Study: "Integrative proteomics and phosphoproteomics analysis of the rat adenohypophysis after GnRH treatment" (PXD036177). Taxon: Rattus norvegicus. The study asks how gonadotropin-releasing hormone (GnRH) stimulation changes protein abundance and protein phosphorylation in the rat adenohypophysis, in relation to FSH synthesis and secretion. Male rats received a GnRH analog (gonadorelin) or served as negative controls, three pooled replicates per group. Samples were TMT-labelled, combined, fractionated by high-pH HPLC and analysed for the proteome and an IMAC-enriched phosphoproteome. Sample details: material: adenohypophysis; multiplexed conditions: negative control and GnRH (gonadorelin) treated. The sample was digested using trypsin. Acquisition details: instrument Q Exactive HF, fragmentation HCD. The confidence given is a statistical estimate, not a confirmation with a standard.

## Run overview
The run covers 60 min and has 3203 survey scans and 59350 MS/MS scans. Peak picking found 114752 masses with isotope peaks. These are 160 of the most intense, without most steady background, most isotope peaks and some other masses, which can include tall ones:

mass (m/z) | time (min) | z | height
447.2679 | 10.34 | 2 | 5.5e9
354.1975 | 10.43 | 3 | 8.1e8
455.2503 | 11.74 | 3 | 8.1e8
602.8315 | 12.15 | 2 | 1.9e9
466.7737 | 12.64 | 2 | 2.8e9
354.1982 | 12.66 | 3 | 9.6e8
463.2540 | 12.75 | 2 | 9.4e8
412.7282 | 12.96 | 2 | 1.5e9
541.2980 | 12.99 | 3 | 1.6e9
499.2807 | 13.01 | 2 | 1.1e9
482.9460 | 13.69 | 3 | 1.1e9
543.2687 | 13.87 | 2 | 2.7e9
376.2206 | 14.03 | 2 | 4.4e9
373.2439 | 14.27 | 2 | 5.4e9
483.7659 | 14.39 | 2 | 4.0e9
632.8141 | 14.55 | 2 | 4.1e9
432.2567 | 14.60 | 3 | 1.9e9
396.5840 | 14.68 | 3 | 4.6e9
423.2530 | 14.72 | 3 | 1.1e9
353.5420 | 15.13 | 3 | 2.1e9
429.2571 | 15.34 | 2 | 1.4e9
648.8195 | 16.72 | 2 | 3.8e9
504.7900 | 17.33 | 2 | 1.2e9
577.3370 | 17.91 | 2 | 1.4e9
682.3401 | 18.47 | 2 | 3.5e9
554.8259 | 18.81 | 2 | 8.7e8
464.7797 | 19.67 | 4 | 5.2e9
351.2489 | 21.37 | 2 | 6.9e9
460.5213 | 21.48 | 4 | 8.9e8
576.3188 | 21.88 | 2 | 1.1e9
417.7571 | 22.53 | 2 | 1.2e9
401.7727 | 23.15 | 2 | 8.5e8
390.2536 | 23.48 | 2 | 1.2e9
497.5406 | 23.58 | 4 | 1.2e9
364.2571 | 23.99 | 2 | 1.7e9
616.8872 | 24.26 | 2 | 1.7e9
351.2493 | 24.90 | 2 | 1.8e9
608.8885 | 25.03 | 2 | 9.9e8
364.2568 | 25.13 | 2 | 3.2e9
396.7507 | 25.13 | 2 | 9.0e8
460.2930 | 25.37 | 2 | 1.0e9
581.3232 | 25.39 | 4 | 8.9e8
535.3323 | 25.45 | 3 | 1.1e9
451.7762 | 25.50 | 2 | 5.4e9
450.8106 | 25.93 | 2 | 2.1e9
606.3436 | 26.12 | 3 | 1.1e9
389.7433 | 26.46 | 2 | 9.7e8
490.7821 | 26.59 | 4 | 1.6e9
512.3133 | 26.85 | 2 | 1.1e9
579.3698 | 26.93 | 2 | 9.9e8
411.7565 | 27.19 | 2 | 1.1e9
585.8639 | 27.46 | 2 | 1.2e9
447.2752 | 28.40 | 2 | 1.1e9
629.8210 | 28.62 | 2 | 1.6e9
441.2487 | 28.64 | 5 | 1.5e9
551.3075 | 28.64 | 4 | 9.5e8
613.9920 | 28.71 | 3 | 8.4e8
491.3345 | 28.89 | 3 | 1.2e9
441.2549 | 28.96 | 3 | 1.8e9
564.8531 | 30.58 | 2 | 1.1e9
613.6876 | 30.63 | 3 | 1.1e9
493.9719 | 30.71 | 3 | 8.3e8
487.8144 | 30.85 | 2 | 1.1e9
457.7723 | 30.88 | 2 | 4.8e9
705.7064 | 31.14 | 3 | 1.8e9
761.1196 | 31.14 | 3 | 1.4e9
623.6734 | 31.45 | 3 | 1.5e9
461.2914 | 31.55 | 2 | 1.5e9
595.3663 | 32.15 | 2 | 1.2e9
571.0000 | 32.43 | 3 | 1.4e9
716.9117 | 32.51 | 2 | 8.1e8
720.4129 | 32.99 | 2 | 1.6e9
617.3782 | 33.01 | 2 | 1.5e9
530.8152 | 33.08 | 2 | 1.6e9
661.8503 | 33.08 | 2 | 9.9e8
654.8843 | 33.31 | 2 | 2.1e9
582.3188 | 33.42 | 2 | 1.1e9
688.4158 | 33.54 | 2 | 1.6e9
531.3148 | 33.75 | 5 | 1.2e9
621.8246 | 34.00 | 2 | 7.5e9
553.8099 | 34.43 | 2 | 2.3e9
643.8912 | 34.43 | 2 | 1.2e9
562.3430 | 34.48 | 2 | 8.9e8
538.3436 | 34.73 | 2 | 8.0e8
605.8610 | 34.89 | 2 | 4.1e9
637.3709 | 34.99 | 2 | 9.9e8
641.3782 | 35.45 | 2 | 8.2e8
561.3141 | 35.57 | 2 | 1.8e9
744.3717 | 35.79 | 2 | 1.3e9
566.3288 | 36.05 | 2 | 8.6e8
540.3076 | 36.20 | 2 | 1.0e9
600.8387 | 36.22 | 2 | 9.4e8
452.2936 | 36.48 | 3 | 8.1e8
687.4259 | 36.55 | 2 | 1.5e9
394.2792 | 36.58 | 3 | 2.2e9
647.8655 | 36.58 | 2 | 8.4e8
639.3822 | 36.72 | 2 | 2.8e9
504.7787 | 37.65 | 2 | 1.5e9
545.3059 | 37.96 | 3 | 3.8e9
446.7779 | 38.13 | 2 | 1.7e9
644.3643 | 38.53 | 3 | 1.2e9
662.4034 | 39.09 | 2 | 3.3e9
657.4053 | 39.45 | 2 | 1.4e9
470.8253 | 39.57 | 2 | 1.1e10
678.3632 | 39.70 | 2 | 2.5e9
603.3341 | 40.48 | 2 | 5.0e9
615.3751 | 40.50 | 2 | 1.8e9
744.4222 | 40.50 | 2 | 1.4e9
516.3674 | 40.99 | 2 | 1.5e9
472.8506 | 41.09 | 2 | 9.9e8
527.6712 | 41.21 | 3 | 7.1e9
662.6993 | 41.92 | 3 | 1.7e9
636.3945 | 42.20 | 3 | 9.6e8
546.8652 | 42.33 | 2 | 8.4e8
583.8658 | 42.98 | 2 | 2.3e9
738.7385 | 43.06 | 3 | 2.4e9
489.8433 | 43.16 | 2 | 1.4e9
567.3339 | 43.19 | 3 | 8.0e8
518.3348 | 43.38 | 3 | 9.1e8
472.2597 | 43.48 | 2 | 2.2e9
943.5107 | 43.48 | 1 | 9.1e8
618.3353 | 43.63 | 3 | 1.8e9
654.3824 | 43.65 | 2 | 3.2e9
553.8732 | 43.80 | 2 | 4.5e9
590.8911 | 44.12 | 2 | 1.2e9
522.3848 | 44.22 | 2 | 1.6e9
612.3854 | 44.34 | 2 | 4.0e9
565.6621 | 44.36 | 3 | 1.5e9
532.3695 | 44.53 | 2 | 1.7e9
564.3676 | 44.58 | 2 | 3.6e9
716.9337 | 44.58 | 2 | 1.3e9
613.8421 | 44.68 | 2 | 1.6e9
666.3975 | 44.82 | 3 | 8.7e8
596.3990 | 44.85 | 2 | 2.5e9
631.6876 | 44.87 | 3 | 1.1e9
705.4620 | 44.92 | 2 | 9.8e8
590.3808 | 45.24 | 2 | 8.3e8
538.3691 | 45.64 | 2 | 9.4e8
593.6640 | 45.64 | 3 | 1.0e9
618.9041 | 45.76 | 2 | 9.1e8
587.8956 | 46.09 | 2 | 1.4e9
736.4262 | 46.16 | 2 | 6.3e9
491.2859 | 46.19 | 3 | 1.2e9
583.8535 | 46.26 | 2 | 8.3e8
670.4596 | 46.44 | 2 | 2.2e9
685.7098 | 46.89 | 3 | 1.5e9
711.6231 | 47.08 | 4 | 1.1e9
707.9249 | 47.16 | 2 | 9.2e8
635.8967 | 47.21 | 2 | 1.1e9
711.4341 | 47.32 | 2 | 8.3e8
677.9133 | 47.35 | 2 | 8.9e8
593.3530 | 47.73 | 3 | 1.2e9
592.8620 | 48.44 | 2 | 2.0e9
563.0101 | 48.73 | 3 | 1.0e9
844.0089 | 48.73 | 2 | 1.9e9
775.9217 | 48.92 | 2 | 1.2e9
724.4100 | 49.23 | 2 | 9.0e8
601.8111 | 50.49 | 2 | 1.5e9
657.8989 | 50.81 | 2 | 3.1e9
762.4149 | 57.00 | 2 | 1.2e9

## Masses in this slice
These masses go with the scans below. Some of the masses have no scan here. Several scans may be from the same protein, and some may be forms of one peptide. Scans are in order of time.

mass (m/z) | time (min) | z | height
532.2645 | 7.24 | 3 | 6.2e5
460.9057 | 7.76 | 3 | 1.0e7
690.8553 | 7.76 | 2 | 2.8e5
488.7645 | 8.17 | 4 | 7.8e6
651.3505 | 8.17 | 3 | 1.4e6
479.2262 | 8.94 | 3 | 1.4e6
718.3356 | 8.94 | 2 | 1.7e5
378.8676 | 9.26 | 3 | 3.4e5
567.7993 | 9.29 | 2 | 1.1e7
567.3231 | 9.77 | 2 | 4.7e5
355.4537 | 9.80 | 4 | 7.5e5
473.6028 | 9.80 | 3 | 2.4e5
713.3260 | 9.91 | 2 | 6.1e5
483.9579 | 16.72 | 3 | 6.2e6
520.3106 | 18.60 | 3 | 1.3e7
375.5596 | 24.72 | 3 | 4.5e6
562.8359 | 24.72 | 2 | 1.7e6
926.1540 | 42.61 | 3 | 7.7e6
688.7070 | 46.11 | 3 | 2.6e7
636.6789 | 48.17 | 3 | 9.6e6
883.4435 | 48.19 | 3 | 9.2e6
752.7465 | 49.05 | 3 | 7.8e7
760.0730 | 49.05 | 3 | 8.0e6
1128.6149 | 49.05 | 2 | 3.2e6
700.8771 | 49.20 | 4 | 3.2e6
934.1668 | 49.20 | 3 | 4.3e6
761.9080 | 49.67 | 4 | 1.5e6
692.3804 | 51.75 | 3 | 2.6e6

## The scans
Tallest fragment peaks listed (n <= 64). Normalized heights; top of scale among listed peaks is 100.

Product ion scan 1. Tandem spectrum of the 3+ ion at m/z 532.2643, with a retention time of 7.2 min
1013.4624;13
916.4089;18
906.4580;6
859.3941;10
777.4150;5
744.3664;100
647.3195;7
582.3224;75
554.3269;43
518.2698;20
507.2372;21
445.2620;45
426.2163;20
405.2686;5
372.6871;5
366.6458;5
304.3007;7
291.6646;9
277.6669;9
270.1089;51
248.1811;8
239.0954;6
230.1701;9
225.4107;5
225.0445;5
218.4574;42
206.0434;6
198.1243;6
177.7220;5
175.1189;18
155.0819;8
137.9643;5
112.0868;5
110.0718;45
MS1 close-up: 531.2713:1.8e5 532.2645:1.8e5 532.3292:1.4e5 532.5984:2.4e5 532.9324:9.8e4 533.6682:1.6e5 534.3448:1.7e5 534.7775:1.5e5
Leading candidate: [+229.1629]-ASGHPGDPESQQR - 99%
Source protein: Talin 1 (Tln1, G3V852)
Fragment annotation:
- 175.1189: y1
- 518.2698: y4
- 647.3195: y5
- 744.3664: y6
- 372.6871: y6++
- 859.3941: y7
- 916.4089: y8
- 1013.4624: y9
- 507.2372: y9++
- 445.2620: b3
- 582.3224: b4
- 291.6646: b4++
- 426.2163: b7++
- 554.3269: a4
- 155.0819: int. PG
- 270.1089: int. PGD
- 110.0718: immonium H
- 112.0868: immonium R-NH3
- 230.1701: tag ion

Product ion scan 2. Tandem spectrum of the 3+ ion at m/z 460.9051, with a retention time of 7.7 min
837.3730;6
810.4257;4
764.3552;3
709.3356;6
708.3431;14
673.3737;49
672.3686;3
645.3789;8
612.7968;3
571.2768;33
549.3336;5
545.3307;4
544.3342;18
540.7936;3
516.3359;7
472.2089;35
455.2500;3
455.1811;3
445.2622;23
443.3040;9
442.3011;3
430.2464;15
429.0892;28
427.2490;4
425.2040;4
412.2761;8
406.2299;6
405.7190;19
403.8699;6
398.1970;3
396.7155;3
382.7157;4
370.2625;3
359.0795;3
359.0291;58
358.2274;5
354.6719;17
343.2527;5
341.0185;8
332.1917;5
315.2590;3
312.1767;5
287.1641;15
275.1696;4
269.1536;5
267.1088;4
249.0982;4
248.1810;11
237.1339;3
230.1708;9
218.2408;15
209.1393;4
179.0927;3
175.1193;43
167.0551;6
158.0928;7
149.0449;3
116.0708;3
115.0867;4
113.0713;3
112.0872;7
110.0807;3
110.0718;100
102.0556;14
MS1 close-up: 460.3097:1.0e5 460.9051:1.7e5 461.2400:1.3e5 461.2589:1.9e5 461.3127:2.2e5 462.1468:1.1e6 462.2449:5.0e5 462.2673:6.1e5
Leading candidate: [+229.1629]-GASVEHVC[+57.0215]HR - 99%
Source protein: Developmentally-regulated GTP-binding protein 2 (Drg2, A6HF46)
Fragment annotation:
- 175.1193: y1
- 312.1767: y2
- 472.2089: y3
- 571.2768: y4
- 708.3431: y5
- 354.6719: y5++
- 837.3730: y6
- 358.2274: b2
- 445.2622: b3
- 544.3342: b4
- 673.3737: b5
- 810.4257: b6
- 405.7190: b6++
- 455.2500: b7++
- 158.0928: y1-NH3
- 455.1811: y3-NH3
- 427.2490: b3-H2O
- 396.7155: b6-H2O++
- 516.3359: a4
- 645.3789: a5
- 209.1393: int. HV-CO
- 237.1339: int. HV
- 249.0982: int. EH-H2O
- 267.1088: int. EH
- 102.0556: immonium E
- 110.0718: immonium H
- 112.0872: immonium R-NH3
- 230.1708: tag ion

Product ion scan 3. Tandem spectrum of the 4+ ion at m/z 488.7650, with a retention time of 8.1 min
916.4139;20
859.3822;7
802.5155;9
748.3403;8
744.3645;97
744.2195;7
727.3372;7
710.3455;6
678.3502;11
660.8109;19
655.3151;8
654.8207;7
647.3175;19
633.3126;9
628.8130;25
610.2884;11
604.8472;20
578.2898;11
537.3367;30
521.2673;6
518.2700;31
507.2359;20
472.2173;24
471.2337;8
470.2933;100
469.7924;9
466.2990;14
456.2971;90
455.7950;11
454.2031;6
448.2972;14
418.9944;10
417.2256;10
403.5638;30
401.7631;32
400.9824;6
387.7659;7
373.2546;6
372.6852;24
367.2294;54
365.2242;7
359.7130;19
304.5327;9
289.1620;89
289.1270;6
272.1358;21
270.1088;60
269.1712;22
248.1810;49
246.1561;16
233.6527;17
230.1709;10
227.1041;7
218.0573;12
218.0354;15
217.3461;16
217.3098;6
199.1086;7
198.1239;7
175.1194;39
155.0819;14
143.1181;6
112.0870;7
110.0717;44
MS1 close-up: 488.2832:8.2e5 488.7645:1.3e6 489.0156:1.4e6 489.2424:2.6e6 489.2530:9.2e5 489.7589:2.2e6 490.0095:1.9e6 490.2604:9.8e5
Relative to scan 1, this peptide measures about 357.26 Da heavier. Shared peaks include that scan's y1, y4, y5, y6, y6++, y7, y8 and y9++. Shifted by that mass, divided by the ion's charge: scan 1's b3 to 802.5155 (b4 here), b4++ to 470.2933 (b5++ here), b7++ to 604.8472 (b8++ here).
Leading candidate: [+229.1629]-K[+229.1629]ASGHPGDPESQQR - 99%
Source protein: Talin 1 (Tln1, G3V852)
Fragment annotation:
- 175.1194: y1
- 518.2700: y4
- 647.3175: y5
- 744.3645: y6
- 372.6852: y6++
- 859.3822: y7
- 916.4139: y8
- 507.2359: y9++
- 373.2546: b3++
- 802.5155: b4
- 401.7631: b4++
- 470.2933: b5++
- 365.2242: b7+++
- 604.8472: b8++
- 403.5638: b8+++
- 727.3372: y6-NH3
- 270.1088: int. PGD
- 110.0717: immonium H
- 112.0870: immonium R-NH3
- 230.1709: tag ion

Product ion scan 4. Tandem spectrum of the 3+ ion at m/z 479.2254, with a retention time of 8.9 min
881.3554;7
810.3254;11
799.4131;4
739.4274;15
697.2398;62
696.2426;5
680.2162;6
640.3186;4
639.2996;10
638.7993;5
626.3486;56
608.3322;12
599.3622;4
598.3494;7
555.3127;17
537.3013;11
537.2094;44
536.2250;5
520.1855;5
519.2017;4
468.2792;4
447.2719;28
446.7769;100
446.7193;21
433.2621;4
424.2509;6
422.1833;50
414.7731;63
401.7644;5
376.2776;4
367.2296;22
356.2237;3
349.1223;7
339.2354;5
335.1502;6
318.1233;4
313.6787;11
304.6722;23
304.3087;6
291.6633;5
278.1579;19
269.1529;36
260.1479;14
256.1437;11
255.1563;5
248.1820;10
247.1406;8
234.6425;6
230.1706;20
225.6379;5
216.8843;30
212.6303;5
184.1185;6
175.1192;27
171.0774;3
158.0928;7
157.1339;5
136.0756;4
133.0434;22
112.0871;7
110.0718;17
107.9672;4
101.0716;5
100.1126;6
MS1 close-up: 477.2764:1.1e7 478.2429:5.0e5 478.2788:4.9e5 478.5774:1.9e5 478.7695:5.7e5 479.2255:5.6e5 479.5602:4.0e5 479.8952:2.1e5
Leading candidate: [+229.1629]-HTSALC[+57.0215]N[+0.9840]SC[+57.0215]R - 99%
Source protein: Talin 1 (Tln1, G3V852)
Fragment annotation:
- 175.1192: y1
- 335.1502: y2
- 422.1833: y3
- 537.2094: y4
- 697.2398: y5
- 349.1223: y5++
- 810.3254: y6
- 881.3554: y7
- 367.2296: b1
- 184.1185: b1++
- 468.2792: b2
- 234.6425: b2++
- 555.3127: b3
- 278.1579: b3++
- 626.3486: b4
- 313.6787: b4++
- 739.4274: b5
- 158.0928: y1-NH3
- 318.1233: y2-NH3
- 519.2017: y4-H2O
- 520.1855: y4-NH3
- 680.2162: y5-NH3
- 225.6379: b2-H2O++
- 537.3013: b3-H2O
- 269.1529: b3-H2O++
- 608.3322: b4-H2O
- 304.6722: b4-H2O++
- 339.2354: a1
- 598.3494: a4
- 110.0718: immonium H
- 112.0871: immonium R-NH3
- 133.0434: immonium C(cam)
- 230.1706: tag ion

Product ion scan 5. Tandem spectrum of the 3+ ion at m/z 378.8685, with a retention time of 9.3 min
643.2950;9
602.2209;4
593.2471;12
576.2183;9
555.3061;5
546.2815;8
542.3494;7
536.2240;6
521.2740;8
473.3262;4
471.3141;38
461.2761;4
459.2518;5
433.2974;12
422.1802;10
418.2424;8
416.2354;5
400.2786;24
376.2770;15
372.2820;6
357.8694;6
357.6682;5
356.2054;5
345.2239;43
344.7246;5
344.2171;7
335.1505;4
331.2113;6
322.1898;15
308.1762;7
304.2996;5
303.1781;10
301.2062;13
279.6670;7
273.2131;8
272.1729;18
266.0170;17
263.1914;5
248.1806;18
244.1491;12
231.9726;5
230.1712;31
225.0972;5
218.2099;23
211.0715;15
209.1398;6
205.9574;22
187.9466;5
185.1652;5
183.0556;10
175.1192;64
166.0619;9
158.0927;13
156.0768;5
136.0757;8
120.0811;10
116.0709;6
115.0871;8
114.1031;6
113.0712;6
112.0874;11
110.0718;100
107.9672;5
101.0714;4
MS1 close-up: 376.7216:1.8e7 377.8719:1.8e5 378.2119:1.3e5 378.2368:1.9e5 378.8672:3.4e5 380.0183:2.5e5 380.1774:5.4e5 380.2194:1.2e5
Leading candidate: [+229.1629]-AVAAGNSC[+57.0215]R - 99%
Source protein: Talin 1 (Tln1, G3V852)
Fragment annotation:
- 175.1192: y1
- 335.1505: y2
- 422.1802: y3
- 536.2240: y4
- 593.2471: y5
- 301.2062: b1
- 400.2786: b2
- 471.3141: b3
- 542.3494: b4
- 158.0927: y1-NH3
- 576.2183: y5-NH3
- 273.2131: a1
- 372.2820: a2
- 112.0874: immonium R-NH3
- 230.1712: tag ion

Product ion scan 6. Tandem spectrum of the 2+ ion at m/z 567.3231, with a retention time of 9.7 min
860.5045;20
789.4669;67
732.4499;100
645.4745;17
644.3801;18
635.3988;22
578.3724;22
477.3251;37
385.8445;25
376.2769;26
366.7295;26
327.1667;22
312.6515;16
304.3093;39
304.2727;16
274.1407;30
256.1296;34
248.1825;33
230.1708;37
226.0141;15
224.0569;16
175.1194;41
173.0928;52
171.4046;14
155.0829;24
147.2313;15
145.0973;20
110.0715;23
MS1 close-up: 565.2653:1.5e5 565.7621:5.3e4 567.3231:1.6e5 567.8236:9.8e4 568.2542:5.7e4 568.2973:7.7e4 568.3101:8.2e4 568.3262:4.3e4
Leading candidate: none found

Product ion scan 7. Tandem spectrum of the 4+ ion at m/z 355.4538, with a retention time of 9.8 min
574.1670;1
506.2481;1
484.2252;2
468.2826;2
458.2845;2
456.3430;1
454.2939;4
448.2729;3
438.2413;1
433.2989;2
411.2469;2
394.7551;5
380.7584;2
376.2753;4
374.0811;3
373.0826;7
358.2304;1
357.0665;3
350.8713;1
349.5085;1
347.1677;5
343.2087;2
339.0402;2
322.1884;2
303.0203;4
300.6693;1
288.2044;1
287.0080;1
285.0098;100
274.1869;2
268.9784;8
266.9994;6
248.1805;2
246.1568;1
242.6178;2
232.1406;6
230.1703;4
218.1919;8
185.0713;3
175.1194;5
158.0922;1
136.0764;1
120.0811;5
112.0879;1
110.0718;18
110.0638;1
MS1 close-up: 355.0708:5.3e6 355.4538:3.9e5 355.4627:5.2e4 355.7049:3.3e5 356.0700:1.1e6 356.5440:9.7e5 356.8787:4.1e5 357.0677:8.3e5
Leading candidate: [+229.1629]-K[+229.1629]SNFHDGR - 99%
Source protein: Formin-binding protein 1 (Fnbp1, Q8R511)
Fragment annotation:
- 175.1194: y1
- 232.1406: y2
- 347.1677: y3
- 484.2252: y4
- 242.6178: y4++
- 394.7551: b3++
- 158.0922: y1-NH3
- 110.0718: immonium H
- 112.0879: immonium R-NH3
- 120.0811: immonium F
- 230.1703: tag ion

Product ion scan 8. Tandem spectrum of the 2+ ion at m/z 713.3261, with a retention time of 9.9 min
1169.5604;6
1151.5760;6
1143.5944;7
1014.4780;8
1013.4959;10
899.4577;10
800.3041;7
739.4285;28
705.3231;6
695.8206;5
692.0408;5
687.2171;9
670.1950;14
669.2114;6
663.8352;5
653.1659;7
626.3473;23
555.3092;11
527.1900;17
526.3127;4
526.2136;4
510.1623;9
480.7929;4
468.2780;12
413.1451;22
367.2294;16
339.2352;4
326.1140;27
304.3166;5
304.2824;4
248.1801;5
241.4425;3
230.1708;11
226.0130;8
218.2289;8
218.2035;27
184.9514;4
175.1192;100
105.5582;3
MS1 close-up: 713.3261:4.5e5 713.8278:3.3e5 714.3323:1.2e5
Relative to scan 4, the neutral mass is about 10.02 Da lighter. Recurring here: scan 4's b1, b2, b3, b4, b5 and y1. Moved by the same mass: that scan's y4 to 527.1900, y5 to 687.2171, y6 to 800.3041.
Leading candidate: [+229.1629]-HTSALC[+57.0215]NSC[+47.9847]R - 90%
Source protein: Talin 1 (Tln1, G3V852)
Fragment annotation:
- 175.1192: y1
- 326.1140: y2
- 413.1451: y3
- 527.1900: y4
- 687.2171: y5
- 800.3041: y6
- 367.2294: b1
- 468.2780: b2
- 555.3092: b3
- 626.3473: b4
- 739.4285: b5
- 899.4577: b6
- 1013.4959: b7
- 510.1623: y4-NH3
- 669.2114: y5-H2O
- 670.1950: y5-NH3
- 339.2352: a1
- 230.1708: tag ion

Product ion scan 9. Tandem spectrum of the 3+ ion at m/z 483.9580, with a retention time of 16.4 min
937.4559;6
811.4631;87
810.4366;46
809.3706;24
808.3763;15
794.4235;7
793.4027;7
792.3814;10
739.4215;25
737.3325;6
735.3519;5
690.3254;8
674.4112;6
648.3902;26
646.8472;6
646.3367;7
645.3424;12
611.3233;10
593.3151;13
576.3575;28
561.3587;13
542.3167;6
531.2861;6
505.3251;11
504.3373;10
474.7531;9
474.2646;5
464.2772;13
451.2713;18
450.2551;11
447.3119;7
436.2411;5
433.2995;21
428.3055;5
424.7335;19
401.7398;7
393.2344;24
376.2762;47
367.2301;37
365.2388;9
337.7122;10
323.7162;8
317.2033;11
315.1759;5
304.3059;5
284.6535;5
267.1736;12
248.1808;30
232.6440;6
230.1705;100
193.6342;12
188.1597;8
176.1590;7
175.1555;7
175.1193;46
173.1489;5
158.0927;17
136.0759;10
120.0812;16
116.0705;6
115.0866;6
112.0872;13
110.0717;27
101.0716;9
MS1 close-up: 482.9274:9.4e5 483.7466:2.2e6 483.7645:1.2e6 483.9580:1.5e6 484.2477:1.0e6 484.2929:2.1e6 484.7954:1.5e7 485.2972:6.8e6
Leading candidate: [+229.1629]-HPPLQSGAGK[+229.1629] - 99%
Source protein: Uridine diphosphate glucose pyrophosphatase NUDT22 (Nudt22, Q6P9U1)
Fragment annotation:
- 376.2762: y1
- 433.2995: y2
- 504.3373: y3
- 561.3587: y4
- 648.3902: y5
- 542.3167: y9++
- 367.2301: b1
- 464.2772: b2
- 232.6440: b2++
- 674.4112: b4
- 337.7122: b4++
- 401.7398: b5++
- 393.2344: b5-NH3++
- 101.0716: immonium Q
- 110.0717: immonium H
- 230.1705: tag ion

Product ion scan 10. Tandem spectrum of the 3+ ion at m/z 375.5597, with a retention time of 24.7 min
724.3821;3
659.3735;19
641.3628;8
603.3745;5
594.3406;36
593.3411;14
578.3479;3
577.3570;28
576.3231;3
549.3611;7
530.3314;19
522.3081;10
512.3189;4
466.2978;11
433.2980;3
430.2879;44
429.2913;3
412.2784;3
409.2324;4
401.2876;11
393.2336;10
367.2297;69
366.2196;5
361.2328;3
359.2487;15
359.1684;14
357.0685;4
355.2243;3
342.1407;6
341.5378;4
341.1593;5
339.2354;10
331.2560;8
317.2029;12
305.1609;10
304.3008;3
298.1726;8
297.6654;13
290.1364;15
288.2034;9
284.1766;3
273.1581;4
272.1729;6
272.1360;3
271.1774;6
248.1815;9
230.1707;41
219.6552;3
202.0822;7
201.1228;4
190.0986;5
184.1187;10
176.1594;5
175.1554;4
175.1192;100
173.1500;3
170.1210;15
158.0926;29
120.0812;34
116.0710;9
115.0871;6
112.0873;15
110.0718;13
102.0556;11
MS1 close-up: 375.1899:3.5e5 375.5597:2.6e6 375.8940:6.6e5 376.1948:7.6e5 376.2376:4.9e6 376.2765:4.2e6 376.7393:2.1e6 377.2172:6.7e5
Leading candidate: [+229.1629]-HVEELLR - 99%
Source protein: Signal transducer and activator of transcription 5A (Stat5a, Q62771)
Fragment annotation:
- 175.1192: y1
- 288.2034: y2
- 401.2876: y3
- 530.3314: y4
- 659.3735: y5
- 367.2297: b1
- 184.1187: b1++
- 466.2978: b2
- 298.1726: b3++
- 724.3821: b4
- 158.0926: y1-NH3
- 271.1774: y2-NH3
- 512.3189: y4-H2O
- 641.3628: y5-H2O
- 339.2354: a1
- 102.0556: immonium E
- 110.0718: immonium H
- 112.0873: immonium R-NH3
- 230.1707: tag ion

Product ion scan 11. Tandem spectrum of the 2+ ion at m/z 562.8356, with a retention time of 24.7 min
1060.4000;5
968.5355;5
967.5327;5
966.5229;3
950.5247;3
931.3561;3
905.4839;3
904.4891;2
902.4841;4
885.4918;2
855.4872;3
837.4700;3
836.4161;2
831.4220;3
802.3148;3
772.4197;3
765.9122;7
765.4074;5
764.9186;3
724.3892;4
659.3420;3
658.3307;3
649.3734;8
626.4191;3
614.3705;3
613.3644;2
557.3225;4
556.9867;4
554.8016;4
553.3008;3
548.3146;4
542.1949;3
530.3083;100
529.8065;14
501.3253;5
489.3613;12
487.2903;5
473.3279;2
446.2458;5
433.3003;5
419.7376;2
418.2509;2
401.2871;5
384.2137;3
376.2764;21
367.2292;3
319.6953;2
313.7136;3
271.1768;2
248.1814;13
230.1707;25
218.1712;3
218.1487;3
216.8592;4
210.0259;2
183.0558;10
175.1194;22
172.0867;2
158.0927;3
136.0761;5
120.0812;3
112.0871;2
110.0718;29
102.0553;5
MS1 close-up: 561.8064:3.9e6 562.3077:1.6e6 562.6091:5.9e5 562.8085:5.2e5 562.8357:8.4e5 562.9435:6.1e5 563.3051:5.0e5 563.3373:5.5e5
The same neutral mass as scan 10, at another charge and at about the same time. Recurring here: scan 10's b1, b4, y1 and y3.
Leading candidate: [+229.1629]-HVEELLR - 85%; or [+229.1629]-HLEDLIR - 5%
Source protein: Signal transducer and activator of transcription 5A (Stat5a, Q62771)
Fragment annotation, assuming the first:
- 175.1194: y1
- 401.2871: y3
- 367.2292: b1
- 724.3892: b4
- 837.4700: b5
- 158.0927: y1-NH3
- 271.1768: y2-NH3
- 102.0553: immonium E
- 110.0718: immonium H
- 112.0871: immonium R-NH3
- 230.1707: tag ion

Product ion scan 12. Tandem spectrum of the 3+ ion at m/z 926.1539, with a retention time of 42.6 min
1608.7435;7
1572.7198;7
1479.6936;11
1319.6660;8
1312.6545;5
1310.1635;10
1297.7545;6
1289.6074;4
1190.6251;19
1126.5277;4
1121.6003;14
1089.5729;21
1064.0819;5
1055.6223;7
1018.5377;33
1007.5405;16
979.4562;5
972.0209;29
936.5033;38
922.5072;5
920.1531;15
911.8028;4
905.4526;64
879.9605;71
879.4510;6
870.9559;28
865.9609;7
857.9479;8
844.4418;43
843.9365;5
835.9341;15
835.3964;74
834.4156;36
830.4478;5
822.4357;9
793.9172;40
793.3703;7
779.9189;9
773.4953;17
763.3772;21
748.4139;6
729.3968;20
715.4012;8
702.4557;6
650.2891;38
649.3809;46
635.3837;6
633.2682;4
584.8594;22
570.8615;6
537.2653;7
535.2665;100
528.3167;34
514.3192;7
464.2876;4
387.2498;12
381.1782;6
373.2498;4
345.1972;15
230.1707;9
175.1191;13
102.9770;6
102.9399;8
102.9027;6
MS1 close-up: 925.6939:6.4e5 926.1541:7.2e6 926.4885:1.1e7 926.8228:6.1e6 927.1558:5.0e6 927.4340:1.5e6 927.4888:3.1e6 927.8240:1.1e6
Leading candidate: [+229.1629]-DK[+229.1629]APGQLEC[+57.0215]ETAIAALN[+0.9840]SC[+57.0215]LR - 99%
Source protein: Talin 1 (Tln1, G3V852)
Fragment annotation:
- 175.1191: y1
- 535.2665: y4
- 650.2891: y5
- 763.3772: y6
- 834.4156: y7
- 905.4526: y8
- 1018.5377: y9
- 1089.5729: y10
- 1190.6251: y11
- 1319.6660: y12
- 1479.6936: y13
- 1608.7435: y14
- 345.1972: b1
- 702.4557: b2
- 773.4953: b3
- 387.2498: b3++
- 464.2876: b5++
- 1055.6223: b6
- 528.3167: b6++
- 584.8594: b7++
- 1297.7545: b8
- 649.3809: b8++
- 729.3968: b9++
- 793.9172: b10++
- 844.4418: b11++
- 879.9605: b12++
- 936.5033: b13++
- 972.0209: b14++
- 1007.5405: b15++
- 1064.0819: b16++
- 1121.6003: b17++
- 633.2682: y5-NH3
- 835.9341: b11-NH3++
- 870.9559: b12-H2O++
- 920.1531: precursor-H2O+++
- 230.1707: tag ion

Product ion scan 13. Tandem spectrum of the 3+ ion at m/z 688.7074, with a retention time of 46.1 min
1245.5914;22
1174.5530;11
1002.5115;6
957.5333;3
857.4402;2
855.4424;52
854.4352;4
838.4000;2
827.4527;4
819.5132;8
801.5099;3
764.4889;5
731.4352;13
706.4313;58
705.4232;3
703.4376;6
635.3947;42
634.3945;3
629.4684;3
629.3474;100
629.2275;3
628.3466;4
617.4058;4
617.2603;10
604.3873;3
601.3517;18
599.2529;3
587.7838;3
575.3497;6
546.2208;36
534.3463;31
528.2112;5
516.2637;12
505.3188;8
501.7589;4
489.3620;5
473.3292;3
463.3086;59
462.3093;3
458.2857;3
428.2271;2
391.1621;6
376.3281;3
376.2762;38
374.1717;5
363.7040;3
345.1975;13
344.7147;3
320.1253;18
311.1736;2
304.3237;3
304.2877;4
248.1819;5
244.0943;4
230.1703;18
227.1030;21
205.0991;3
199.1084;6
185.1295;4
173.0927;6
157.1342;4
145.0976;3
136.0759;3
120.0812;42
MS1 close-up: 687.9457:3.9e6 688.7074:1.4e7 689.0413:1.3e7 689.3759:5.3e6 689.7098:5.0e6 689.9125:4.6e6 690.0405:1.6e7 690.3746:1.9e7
Leading candidate: [+229.1629]-N[+0.9840]GNLPEFGDAIATASK[+229.1629] - 99%
Source protein: Talin 1 (Tln1, G3V852)
Fragment annotation:
- 376.2762: y1
- 463.3086: y2
- 534.3463: y3
- 635.3947: y4
- 706.4313: y5
- 819.5132: y6
- 345.1975: b1
- 516.2637: b3
- 629.3474: b4
- 855.4424: b6
- 1002.5115: b7
- 1174.5530: b9
- 1245.5914: b10
- 344.7147: y5-H2O++
- 801.5099: y6-H2O
- 601.3517: a4
- 827.4527: a6
- 145.0976: int. AT-CO
- 157.1342: int. AI-CO
- 173.0927: int. AT
- 185.1295: int. AI
- 199.1084: int. PE-CO
- 205.0991: int. FG
- 227.1030: int. PE
- 244.0943: int. GDA
- 320.1253: int. FGD
- 374.1717: int. PEF
- 391.1621: int. FGDA
- 546.2208: int. PEFGD
- 617.2603: int. PEFGDA
- 120.0812: immonium F
- 230.1703: tag ion

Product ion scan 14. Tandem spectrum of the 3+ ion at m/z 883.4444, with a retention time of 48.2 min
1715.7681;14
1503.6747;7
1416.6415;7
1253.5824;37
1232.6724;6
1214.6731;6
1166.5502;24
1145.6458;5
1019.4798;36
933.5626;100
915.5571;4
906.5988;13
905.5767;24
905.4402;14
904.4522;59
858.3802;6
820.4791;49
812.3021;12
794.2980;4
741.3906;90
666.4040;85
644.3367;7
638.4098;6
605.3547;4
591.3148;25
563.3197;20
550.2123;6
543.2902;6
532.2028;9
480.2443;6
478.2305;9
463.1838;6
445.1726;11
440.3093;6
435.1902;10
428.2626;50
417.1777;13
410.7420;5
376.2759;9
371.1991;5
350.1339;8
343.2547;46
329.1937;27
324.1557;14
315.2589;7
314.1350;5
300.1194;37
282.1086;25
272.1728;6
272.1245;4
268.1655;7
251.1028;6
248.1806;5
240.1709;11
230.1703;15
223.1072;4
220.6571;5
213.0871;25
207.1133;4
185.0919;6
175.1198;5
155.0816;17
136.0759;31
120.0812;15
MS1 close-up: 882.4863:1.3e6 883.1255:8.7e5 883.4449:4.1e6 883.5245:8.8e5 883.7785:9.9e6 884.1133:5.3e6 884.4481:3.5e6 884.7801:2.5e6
Leading candidate: [+229.1629]-LPPEPGLPDSYSFDYPTDVGPR - 99%
Source protein: Ribonucleoprotein PTB-binding 1 (Raver1, Q5XI28)
Fragment annotation:
- 175.1198: y1
- 272.1728: y2
- 329.1937: y3
- 428.2626: y4
- 543.2902: y5
- 644.3367: y6
- 741.3906: y7
- 371.1991: y7++
- 904.4522: y8
- 1019.4798: y9
- 1166.5502: y10
- 1253.5824: y11
- 1416.6415: y12
- 1503.6747: y13
- 1715.7681: y15
- 858.3802: y15++
- 343.2547: b1
- 440.3093: b2
- 666.4040: b4
- 820.4791: b6
- 933.5626: b7
- 1145.6458: b9
- 1232.6724: b10
- 915.5571: b7-H2O
- 1214.6731: b10-H2O
- 315.2589: a1
- 638.4098: a4
- 155.0816: int. PG
- 185.0919: int. PD-CO
- 213.0871: int. PD
- 223.1072: int. SY-CO
- 251.1028: int. SY
- 268.1655: int. PGL
- 272.1245: int. DVG
- 282.1086: int. PDS-H2O
- 300.1194: int. PDS
- 314.1350: int. PTD
- 324.1557: int. PPE
- 350.1339: int. SFD
- 463.1838: int. PDSY
- 478.2305: int. PPEPG
- 480.2443: int. PGLPD
- 550.2123: int. PDSYS
- 591.3148: int. PPEPGL
- 120.0812: immonium F
- 136.0759: immonium Y
- 230.1703: tag ion

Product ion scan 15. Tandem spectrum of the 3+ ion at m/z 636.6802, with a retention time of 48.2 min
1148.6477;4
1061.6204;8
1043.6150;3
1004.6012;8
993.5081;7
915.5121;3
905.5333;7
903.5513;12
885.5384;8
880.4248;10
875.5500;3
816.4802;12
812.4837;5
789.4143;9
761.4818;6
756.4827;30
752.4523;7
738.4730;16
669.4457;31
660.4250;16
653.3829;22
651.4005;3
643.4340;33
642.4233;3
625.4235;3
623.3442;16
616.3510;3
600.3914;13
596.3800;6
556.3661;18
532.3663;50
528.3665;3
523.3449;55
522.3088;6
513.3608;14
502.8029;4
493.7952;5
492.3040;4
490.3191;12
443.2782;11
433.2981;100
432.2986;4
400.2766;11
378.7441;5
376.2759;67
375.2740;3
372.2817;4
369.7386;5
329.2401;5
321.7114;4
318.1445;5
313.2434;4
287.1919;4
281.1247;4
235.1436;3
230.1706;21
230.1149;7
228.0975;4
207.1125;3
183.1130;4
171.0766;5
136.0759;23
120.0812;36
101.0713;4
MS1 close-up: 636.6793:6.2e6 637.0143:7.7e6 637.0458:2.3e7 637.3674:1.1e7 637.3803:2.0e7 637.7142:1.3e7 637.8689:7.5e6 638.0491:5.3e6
Leading candidate: [+229.1629]-VYMPC[+57.0215]LYVYNK[+229.1629] - 99%
Source protein: Developmentally-regulated GTP-binding protein 2 (Drg2, A6HF46)
Fragment annotation:
- 376.2759: y1
- 490.3191: y2
- 653.3829: y3
- 752.4523: y4
- 915.5121: y5
- 329.2401: b1
- 492.3040: b2
- 623.3442: b3
- 880.4248: b5
- 993.5081: b6
- 136.0759: immonium Y
- 230.1706: tag ion

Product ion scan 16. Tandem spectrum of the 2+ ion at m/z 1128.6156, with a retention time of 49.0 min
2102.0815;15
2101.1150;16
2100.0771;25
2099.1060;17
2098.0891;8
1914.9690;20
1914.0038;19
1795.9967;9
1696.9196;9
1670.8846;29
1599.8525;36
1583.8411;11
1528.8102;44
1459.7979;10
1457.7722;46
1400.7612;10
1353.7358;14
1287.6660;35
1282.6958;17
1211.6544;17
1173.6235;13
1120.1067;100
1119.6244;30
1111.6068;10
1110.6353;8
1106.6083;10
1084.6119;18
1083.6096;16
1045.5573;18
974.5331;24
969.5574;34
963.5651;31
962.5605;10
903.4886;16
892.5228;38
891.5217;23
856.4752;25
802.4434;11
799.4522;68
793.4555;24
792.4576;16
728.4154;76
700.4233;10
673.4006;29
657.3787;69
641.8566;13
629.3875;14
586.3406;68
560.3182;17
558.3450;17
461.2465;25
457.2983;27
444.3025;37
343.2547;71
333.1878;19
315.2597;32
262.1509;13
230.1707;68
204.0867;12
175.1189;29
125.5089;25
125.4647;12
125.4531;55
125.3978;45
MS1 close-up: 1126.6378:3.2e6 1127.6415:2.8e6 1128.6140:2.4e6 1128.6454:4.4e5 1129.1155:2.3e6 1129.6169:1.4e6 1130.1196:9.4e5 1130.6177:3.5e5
Leading candidate: [+229.1629]-LNEAAAGLNQAATELVQASR - 99%
Source protein: Talin 1 (Tln1, G3V852)
Fragment annotation:
- 175.1189: y1
- 262.1509: y2
- 333.1878: y3
- 461.2465: y4
- 560.3182: y5
- 673.4006: y6
- 802.4434: y7
- 903.4886: y8
- 974.5331: y9
- 1045.5573: y10
- 1173.6235: y11
- 1287.6660: y12
- 1400.7612: y13
- 1457.7722: y14
- 1528.8102: y15
- 1599.8525: y16
- 1670.8846: y17
- 343.2547: b1
- 457.2983: b2
- 586.3406: b3
- 657.3787: b4
- 728.4154: b5
- 799.4522: b6
- 856.4752: b7
- 969.5574: b8
- 1083.6096: b9
- 1211.6544: b10
- 1282.6958: b11
- 1353.7358: b12
- 1696.9196: b15
- 315.2597: a1
- 558.3450: a3
- 629.3875: a4
- 700.4233: a5
- 1120.1067: precursor-NH3++
- 230.1707: tag ion
- 1084.6119: b9 iso1

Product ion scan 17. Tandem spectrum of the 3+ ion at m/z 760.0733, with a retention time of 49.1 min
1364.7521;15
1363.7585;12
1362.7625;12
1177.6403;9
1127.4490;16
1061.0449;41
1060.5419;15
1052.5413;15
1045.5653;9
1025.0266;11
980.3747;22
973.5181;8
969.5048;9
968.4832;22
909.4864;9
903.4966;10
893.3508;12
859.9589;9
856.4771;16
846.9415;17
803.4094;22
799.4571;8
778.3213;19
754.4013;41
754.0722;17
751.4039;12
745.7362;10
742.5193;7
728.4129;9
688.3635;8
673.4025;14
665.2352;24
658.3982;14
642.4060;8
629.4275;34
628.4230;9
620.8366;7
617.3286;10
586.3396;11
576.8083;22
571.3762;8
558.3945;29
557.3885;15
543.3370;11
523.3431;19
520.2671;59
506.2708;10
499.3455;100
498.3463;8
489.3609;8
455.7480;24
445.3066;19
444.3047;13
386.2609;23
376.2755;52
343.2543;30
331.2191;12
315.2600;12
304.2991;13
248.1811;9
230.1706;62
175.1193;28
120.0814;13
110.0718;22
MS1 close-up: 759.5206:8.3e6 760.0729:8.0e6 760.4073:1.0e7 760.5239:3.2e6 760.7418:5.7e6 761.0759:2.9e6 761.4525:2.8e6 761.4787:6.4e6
Leading candidate: no confident match

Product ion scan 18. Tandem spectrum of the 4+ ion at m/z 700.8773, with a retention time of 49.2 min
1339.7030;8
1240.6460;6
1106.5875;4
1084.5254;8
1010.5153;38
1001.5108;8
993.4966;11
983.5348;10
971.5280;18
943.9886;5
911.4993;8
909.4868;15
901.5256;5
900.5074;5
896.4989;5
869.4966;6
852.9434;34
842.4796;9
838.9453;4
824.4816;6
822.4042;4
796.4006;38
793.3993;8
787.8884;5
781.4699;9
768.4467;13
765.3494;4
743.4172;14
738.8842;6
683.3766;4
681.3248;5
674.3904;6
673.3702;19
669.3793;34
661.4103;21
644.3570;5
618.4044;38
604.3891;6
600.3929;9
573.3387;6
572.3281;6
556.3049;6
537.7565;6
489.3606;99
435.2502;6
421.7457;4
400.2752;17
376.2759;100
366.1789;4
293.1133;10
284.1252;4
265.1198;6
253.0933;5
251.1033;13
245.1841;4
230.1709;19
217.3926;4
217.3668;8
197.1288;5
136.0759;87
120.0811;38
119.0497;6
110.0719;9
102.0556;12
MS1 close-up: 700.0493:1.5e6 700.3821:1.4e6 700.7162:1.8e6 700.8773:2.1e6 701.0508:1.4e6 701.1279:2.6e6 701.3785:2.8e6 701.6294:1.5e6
Leading candidate: [+229.1629]-GLPGDVTNQEVHDLLSDYELK[+229.1629] - 99%
Source protein: Ribonucleoprotein PTB-binding 1 (Raver1, Q5XI28)
Fragment annotation:
- 376.2759: y1
- 489.3606: y2
- 245.1841: y2++
- 618.4044: y3
- 781.4699: y4
- 896.4989: y5
- 400.2752: b2
- 669.3793: b5
- 768.4467: b6
- 869.4966: b7
- 983.5348: b8
- 1240.6460: b10
- 1339.7030: b11
- 738.8842: b12++
- 796.4006: b13++
- 852.9434: b14++
- 909.4868: b15++
- 1010.5153: b17++
- 600.3929: y3-H2O
- 787.8884: b13-NH3++
- 943.9886: b16-H2O++
- 1001.5108: b17-H2O++
- 253.0933: int. HD
- 265.1198: int. YE-CO
- 293.1133: int. YE
- 366.1789: int. EVH
- 102.0556: immonium E
- 110.0719: immonium H
- 136.0759: immonium Y
- 230.1709: tag ion

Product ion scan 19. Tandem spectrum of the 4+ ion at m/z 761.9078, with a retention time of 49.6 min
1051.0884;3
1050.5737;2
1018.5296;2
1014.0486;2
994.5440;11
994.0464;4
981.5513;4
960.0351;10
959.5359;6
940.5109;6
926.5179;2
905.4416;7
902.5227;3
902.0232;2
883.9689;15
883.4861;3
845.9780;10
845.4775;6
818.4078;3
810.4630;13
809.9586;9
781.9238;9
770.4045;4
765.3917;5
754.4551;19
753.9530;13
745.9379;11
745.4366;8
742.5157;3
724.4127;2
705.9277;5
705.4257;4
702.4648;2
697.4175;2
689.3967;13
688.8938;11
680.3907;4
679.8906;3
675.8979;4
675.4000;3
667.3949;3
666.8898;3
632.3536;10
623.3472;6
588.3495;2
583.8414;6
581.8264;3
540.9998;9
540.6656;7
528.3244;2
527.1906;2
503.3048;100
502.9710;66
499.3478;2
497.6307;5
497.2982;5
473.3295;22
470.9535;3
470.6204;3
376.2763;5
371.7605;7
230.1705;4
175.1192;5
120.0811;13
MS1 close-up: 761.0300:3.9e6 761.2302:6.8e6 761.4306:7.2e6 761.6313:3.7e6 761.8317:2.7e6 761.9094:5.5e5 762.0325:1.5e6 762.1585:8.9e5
Leading candidate: [+229.1629]-ERIPEALAGPPSDFGLFLSDDDPK[+229.1629] - 90%
Source protein: Talin 1 (Tln1, G3V852)
Fragment annotation:
- 376.2763: y1
- 473.3295: y2
- 818.4078: y5
- 905.4416: y6
- 1018.5296: y7
- 583.8414: b9++
- 724.4127: b12++
- 781.9238: b13++
- 883.9689: b15++
- 940.5109: b16++
- 1014.0486: b17++
- 120.0811: immonium F
- 230.1705: tag ion

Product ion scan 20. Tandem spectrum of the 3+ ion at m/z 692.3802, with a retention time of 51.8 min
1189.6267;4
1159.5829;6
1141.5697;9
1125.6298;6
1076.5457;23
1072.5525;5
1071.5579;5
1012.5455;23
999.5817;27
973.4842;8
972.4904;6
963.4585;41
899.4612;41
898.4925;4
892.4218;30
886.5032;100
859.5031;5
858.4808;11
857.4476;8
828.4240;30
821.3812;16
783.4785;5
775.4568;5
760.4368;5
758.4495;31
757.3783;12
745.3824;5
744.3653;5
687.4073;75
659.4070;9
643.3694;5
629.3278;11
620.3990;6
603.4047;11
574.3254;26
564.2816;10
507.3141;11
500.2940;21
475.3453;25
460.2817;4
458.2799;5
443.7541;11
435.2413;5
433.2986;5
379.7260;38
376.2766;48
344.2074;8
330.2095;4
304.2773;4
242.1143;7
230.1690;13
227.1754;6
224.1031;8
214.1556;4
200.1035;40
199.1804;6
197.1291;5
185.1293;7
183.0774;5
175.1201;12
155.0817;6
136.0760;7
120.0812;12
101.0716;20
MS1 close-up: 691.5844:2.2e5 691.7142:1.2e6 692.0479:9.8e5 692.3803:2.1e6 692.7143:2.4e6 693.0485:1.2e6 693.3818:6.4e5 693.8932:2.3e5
Leading candidate: [+229.1629]-MVGGIAQIIAAQEEM[+15.9949]LR - 99%
Source protein: Talin 1 (Tln1, G3V852)
Fragment annotation:
- 175.1201: y1
- 435.2413: y3
- 564.2816: y4
- 821.3812: y6
- 892.4218: y7
- 963.4585: y8
- 1076.5457: y9
- 1189.6267: y10
- 460.2817: b2
- 574.3254: b4
- 687.4073: b5
- 758.4495: b6
- 886.5032: b7
- 999.5817: b8
- 629.3278: y5-CH4SO
- 828.4240: y7-CH4SO
- 899.4612: y8-CH4SO
- 1012.5455: y9-CH4SO
- 1125.6298: y10-CH4SO
- 185.1293: int. IA
- 199.1804: int. II-CO
- 200.1035: int. AQ
- 227.1754: int. II
- 101.0716: immonium Q
- 230.1690: tag ion

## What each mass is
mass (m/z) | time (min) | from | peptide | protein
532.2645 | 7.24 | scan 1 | [+229.1629]-ASGHPGDPESQQR | Tln1
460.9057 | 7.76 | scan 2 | [+229.1629]-GASVEHVC[+57.0215]HR | Drg2
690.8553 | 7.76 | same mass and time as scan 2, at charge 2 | [+229.1629]-GASVEHVC[+57.0215]HR | Drg2
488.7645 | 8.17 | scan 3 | [+229.1629]-K[+229.1629]ASGHPGDPESQQR | Tln1
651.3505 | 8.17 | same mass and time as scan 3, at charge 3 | [+229.1629]-K[+229.1629]ASGHPGDPESQQR | Tln1
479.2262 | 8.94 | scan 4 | [+229.1629]-HTSALC[+57.0215]N[+0.9840]SC[+57.0215]R | Tln1
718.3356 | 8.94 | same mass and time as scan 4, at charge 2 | [+229.1629]-HTSALC[+57.0215]N[+0.9840]SC[+57.0215]R | Tln1
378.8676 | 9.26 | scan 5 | [+229.1629]-AVAAGNSC[+57.0215]R | Tln1
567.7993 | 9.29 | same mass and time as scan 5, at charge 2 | [+229.1629]-AVAAGNSC[+57.0215]R | Tln1
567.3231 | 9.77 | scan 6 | unknown | -
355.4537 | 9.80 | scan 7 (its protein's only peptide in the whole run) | [+229.1629]-K[+229.1629]SNFHDGR | Fnbp1 (rests on one peptide)
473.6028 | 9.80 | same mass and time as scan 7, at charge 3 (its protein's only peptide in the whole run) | [+229.1629]-K[+229.1629]SNFHDGR | Fnbp1 (rests on one peptide)
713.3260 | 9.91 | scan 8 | [+229.1629]-HTSALC[+57.0215]NSC[+47.9847]R | Tln1
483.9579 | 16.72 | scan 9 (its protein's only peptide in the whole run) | [+229.1629]-HPPLQSGAGK[+229.1629] | Nudt22 (rests on one peptide)
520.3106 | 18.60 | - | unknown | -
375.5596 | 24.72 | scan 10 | [+229.1629]-HVEELLR | Stat5a
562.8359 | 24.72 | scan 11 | [+229.1629]-HVEELLR | Stat5a
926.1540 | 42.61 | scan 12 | [+229.1629]-DK[+229.1629]APGQLEC[+57.0215]ETAIAALN[+0.9840]SC[+57.0215]LR | Tln1
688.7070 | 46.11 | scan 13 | [+229.1629]-N[+0.9840]GNLPEFGDAIATASK[+229.1629] | Tln1
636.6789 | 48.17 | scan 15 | [+229.1629]-VYMPC[+57.0215]LYVYNK[+229.1629] | Drg2
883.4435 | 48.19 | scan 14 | [+229.1629]-LPPEPGLPDSYSFDYPTDVGPR | Raver1
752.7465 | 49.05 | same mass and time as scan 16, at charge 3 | [+229.1629]-LNEAAAGLNQAATELVQASR | Tln1
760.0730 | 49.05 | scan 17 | unknown | -
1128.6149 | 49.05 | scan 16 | [+229.1629]-LNEAAAGLNQAATELVQASR | Tln1
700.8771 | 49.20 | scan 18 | [+229.1629]-GLPGDVTNQEVHDLLSDYELK[+229.1629] | Raver1
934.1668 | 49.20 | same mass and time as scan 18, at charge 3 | [+229.1629]-GLPGDVTNQEVHDLLSDYELK[+229.1629] | Raver1
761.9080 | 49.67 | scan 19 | [+229.1629]-ERIPEALAGPPSDFGLFLSDDDPK[+229.1629] | Tln1
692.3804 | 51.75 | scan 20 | [+229.1629]-MVGGIAQIIAAQEEM[+15.9949]LR | Tln1

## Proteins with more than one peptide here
- Scans 1, 3, 4, 5, 8, 12, 13, 16, 19 and 20: 9 peptides of Talin 1 (Tln1, G3V852). These scans cover residues 34-57, 1220-1233, 1291-1310, 1465-1480, 1550-1559, 1702-1722, 2238-2246 and 2543-2559 of its 2590 residues.
- Scans 2 and 15: 2 peptides of Developmentally-regulated GTP-binding protein 2 (Drg2, A6HF46). These scans cover residues 237-247 and 312-321 of its 364 residues.
- Scans 14 and 18: 2 peptides of Ribonucleoprotein PTB-binding 1 (Raver1, Q5XI28). These scans cover residues 65-85 and 583-604 of its 748 residues.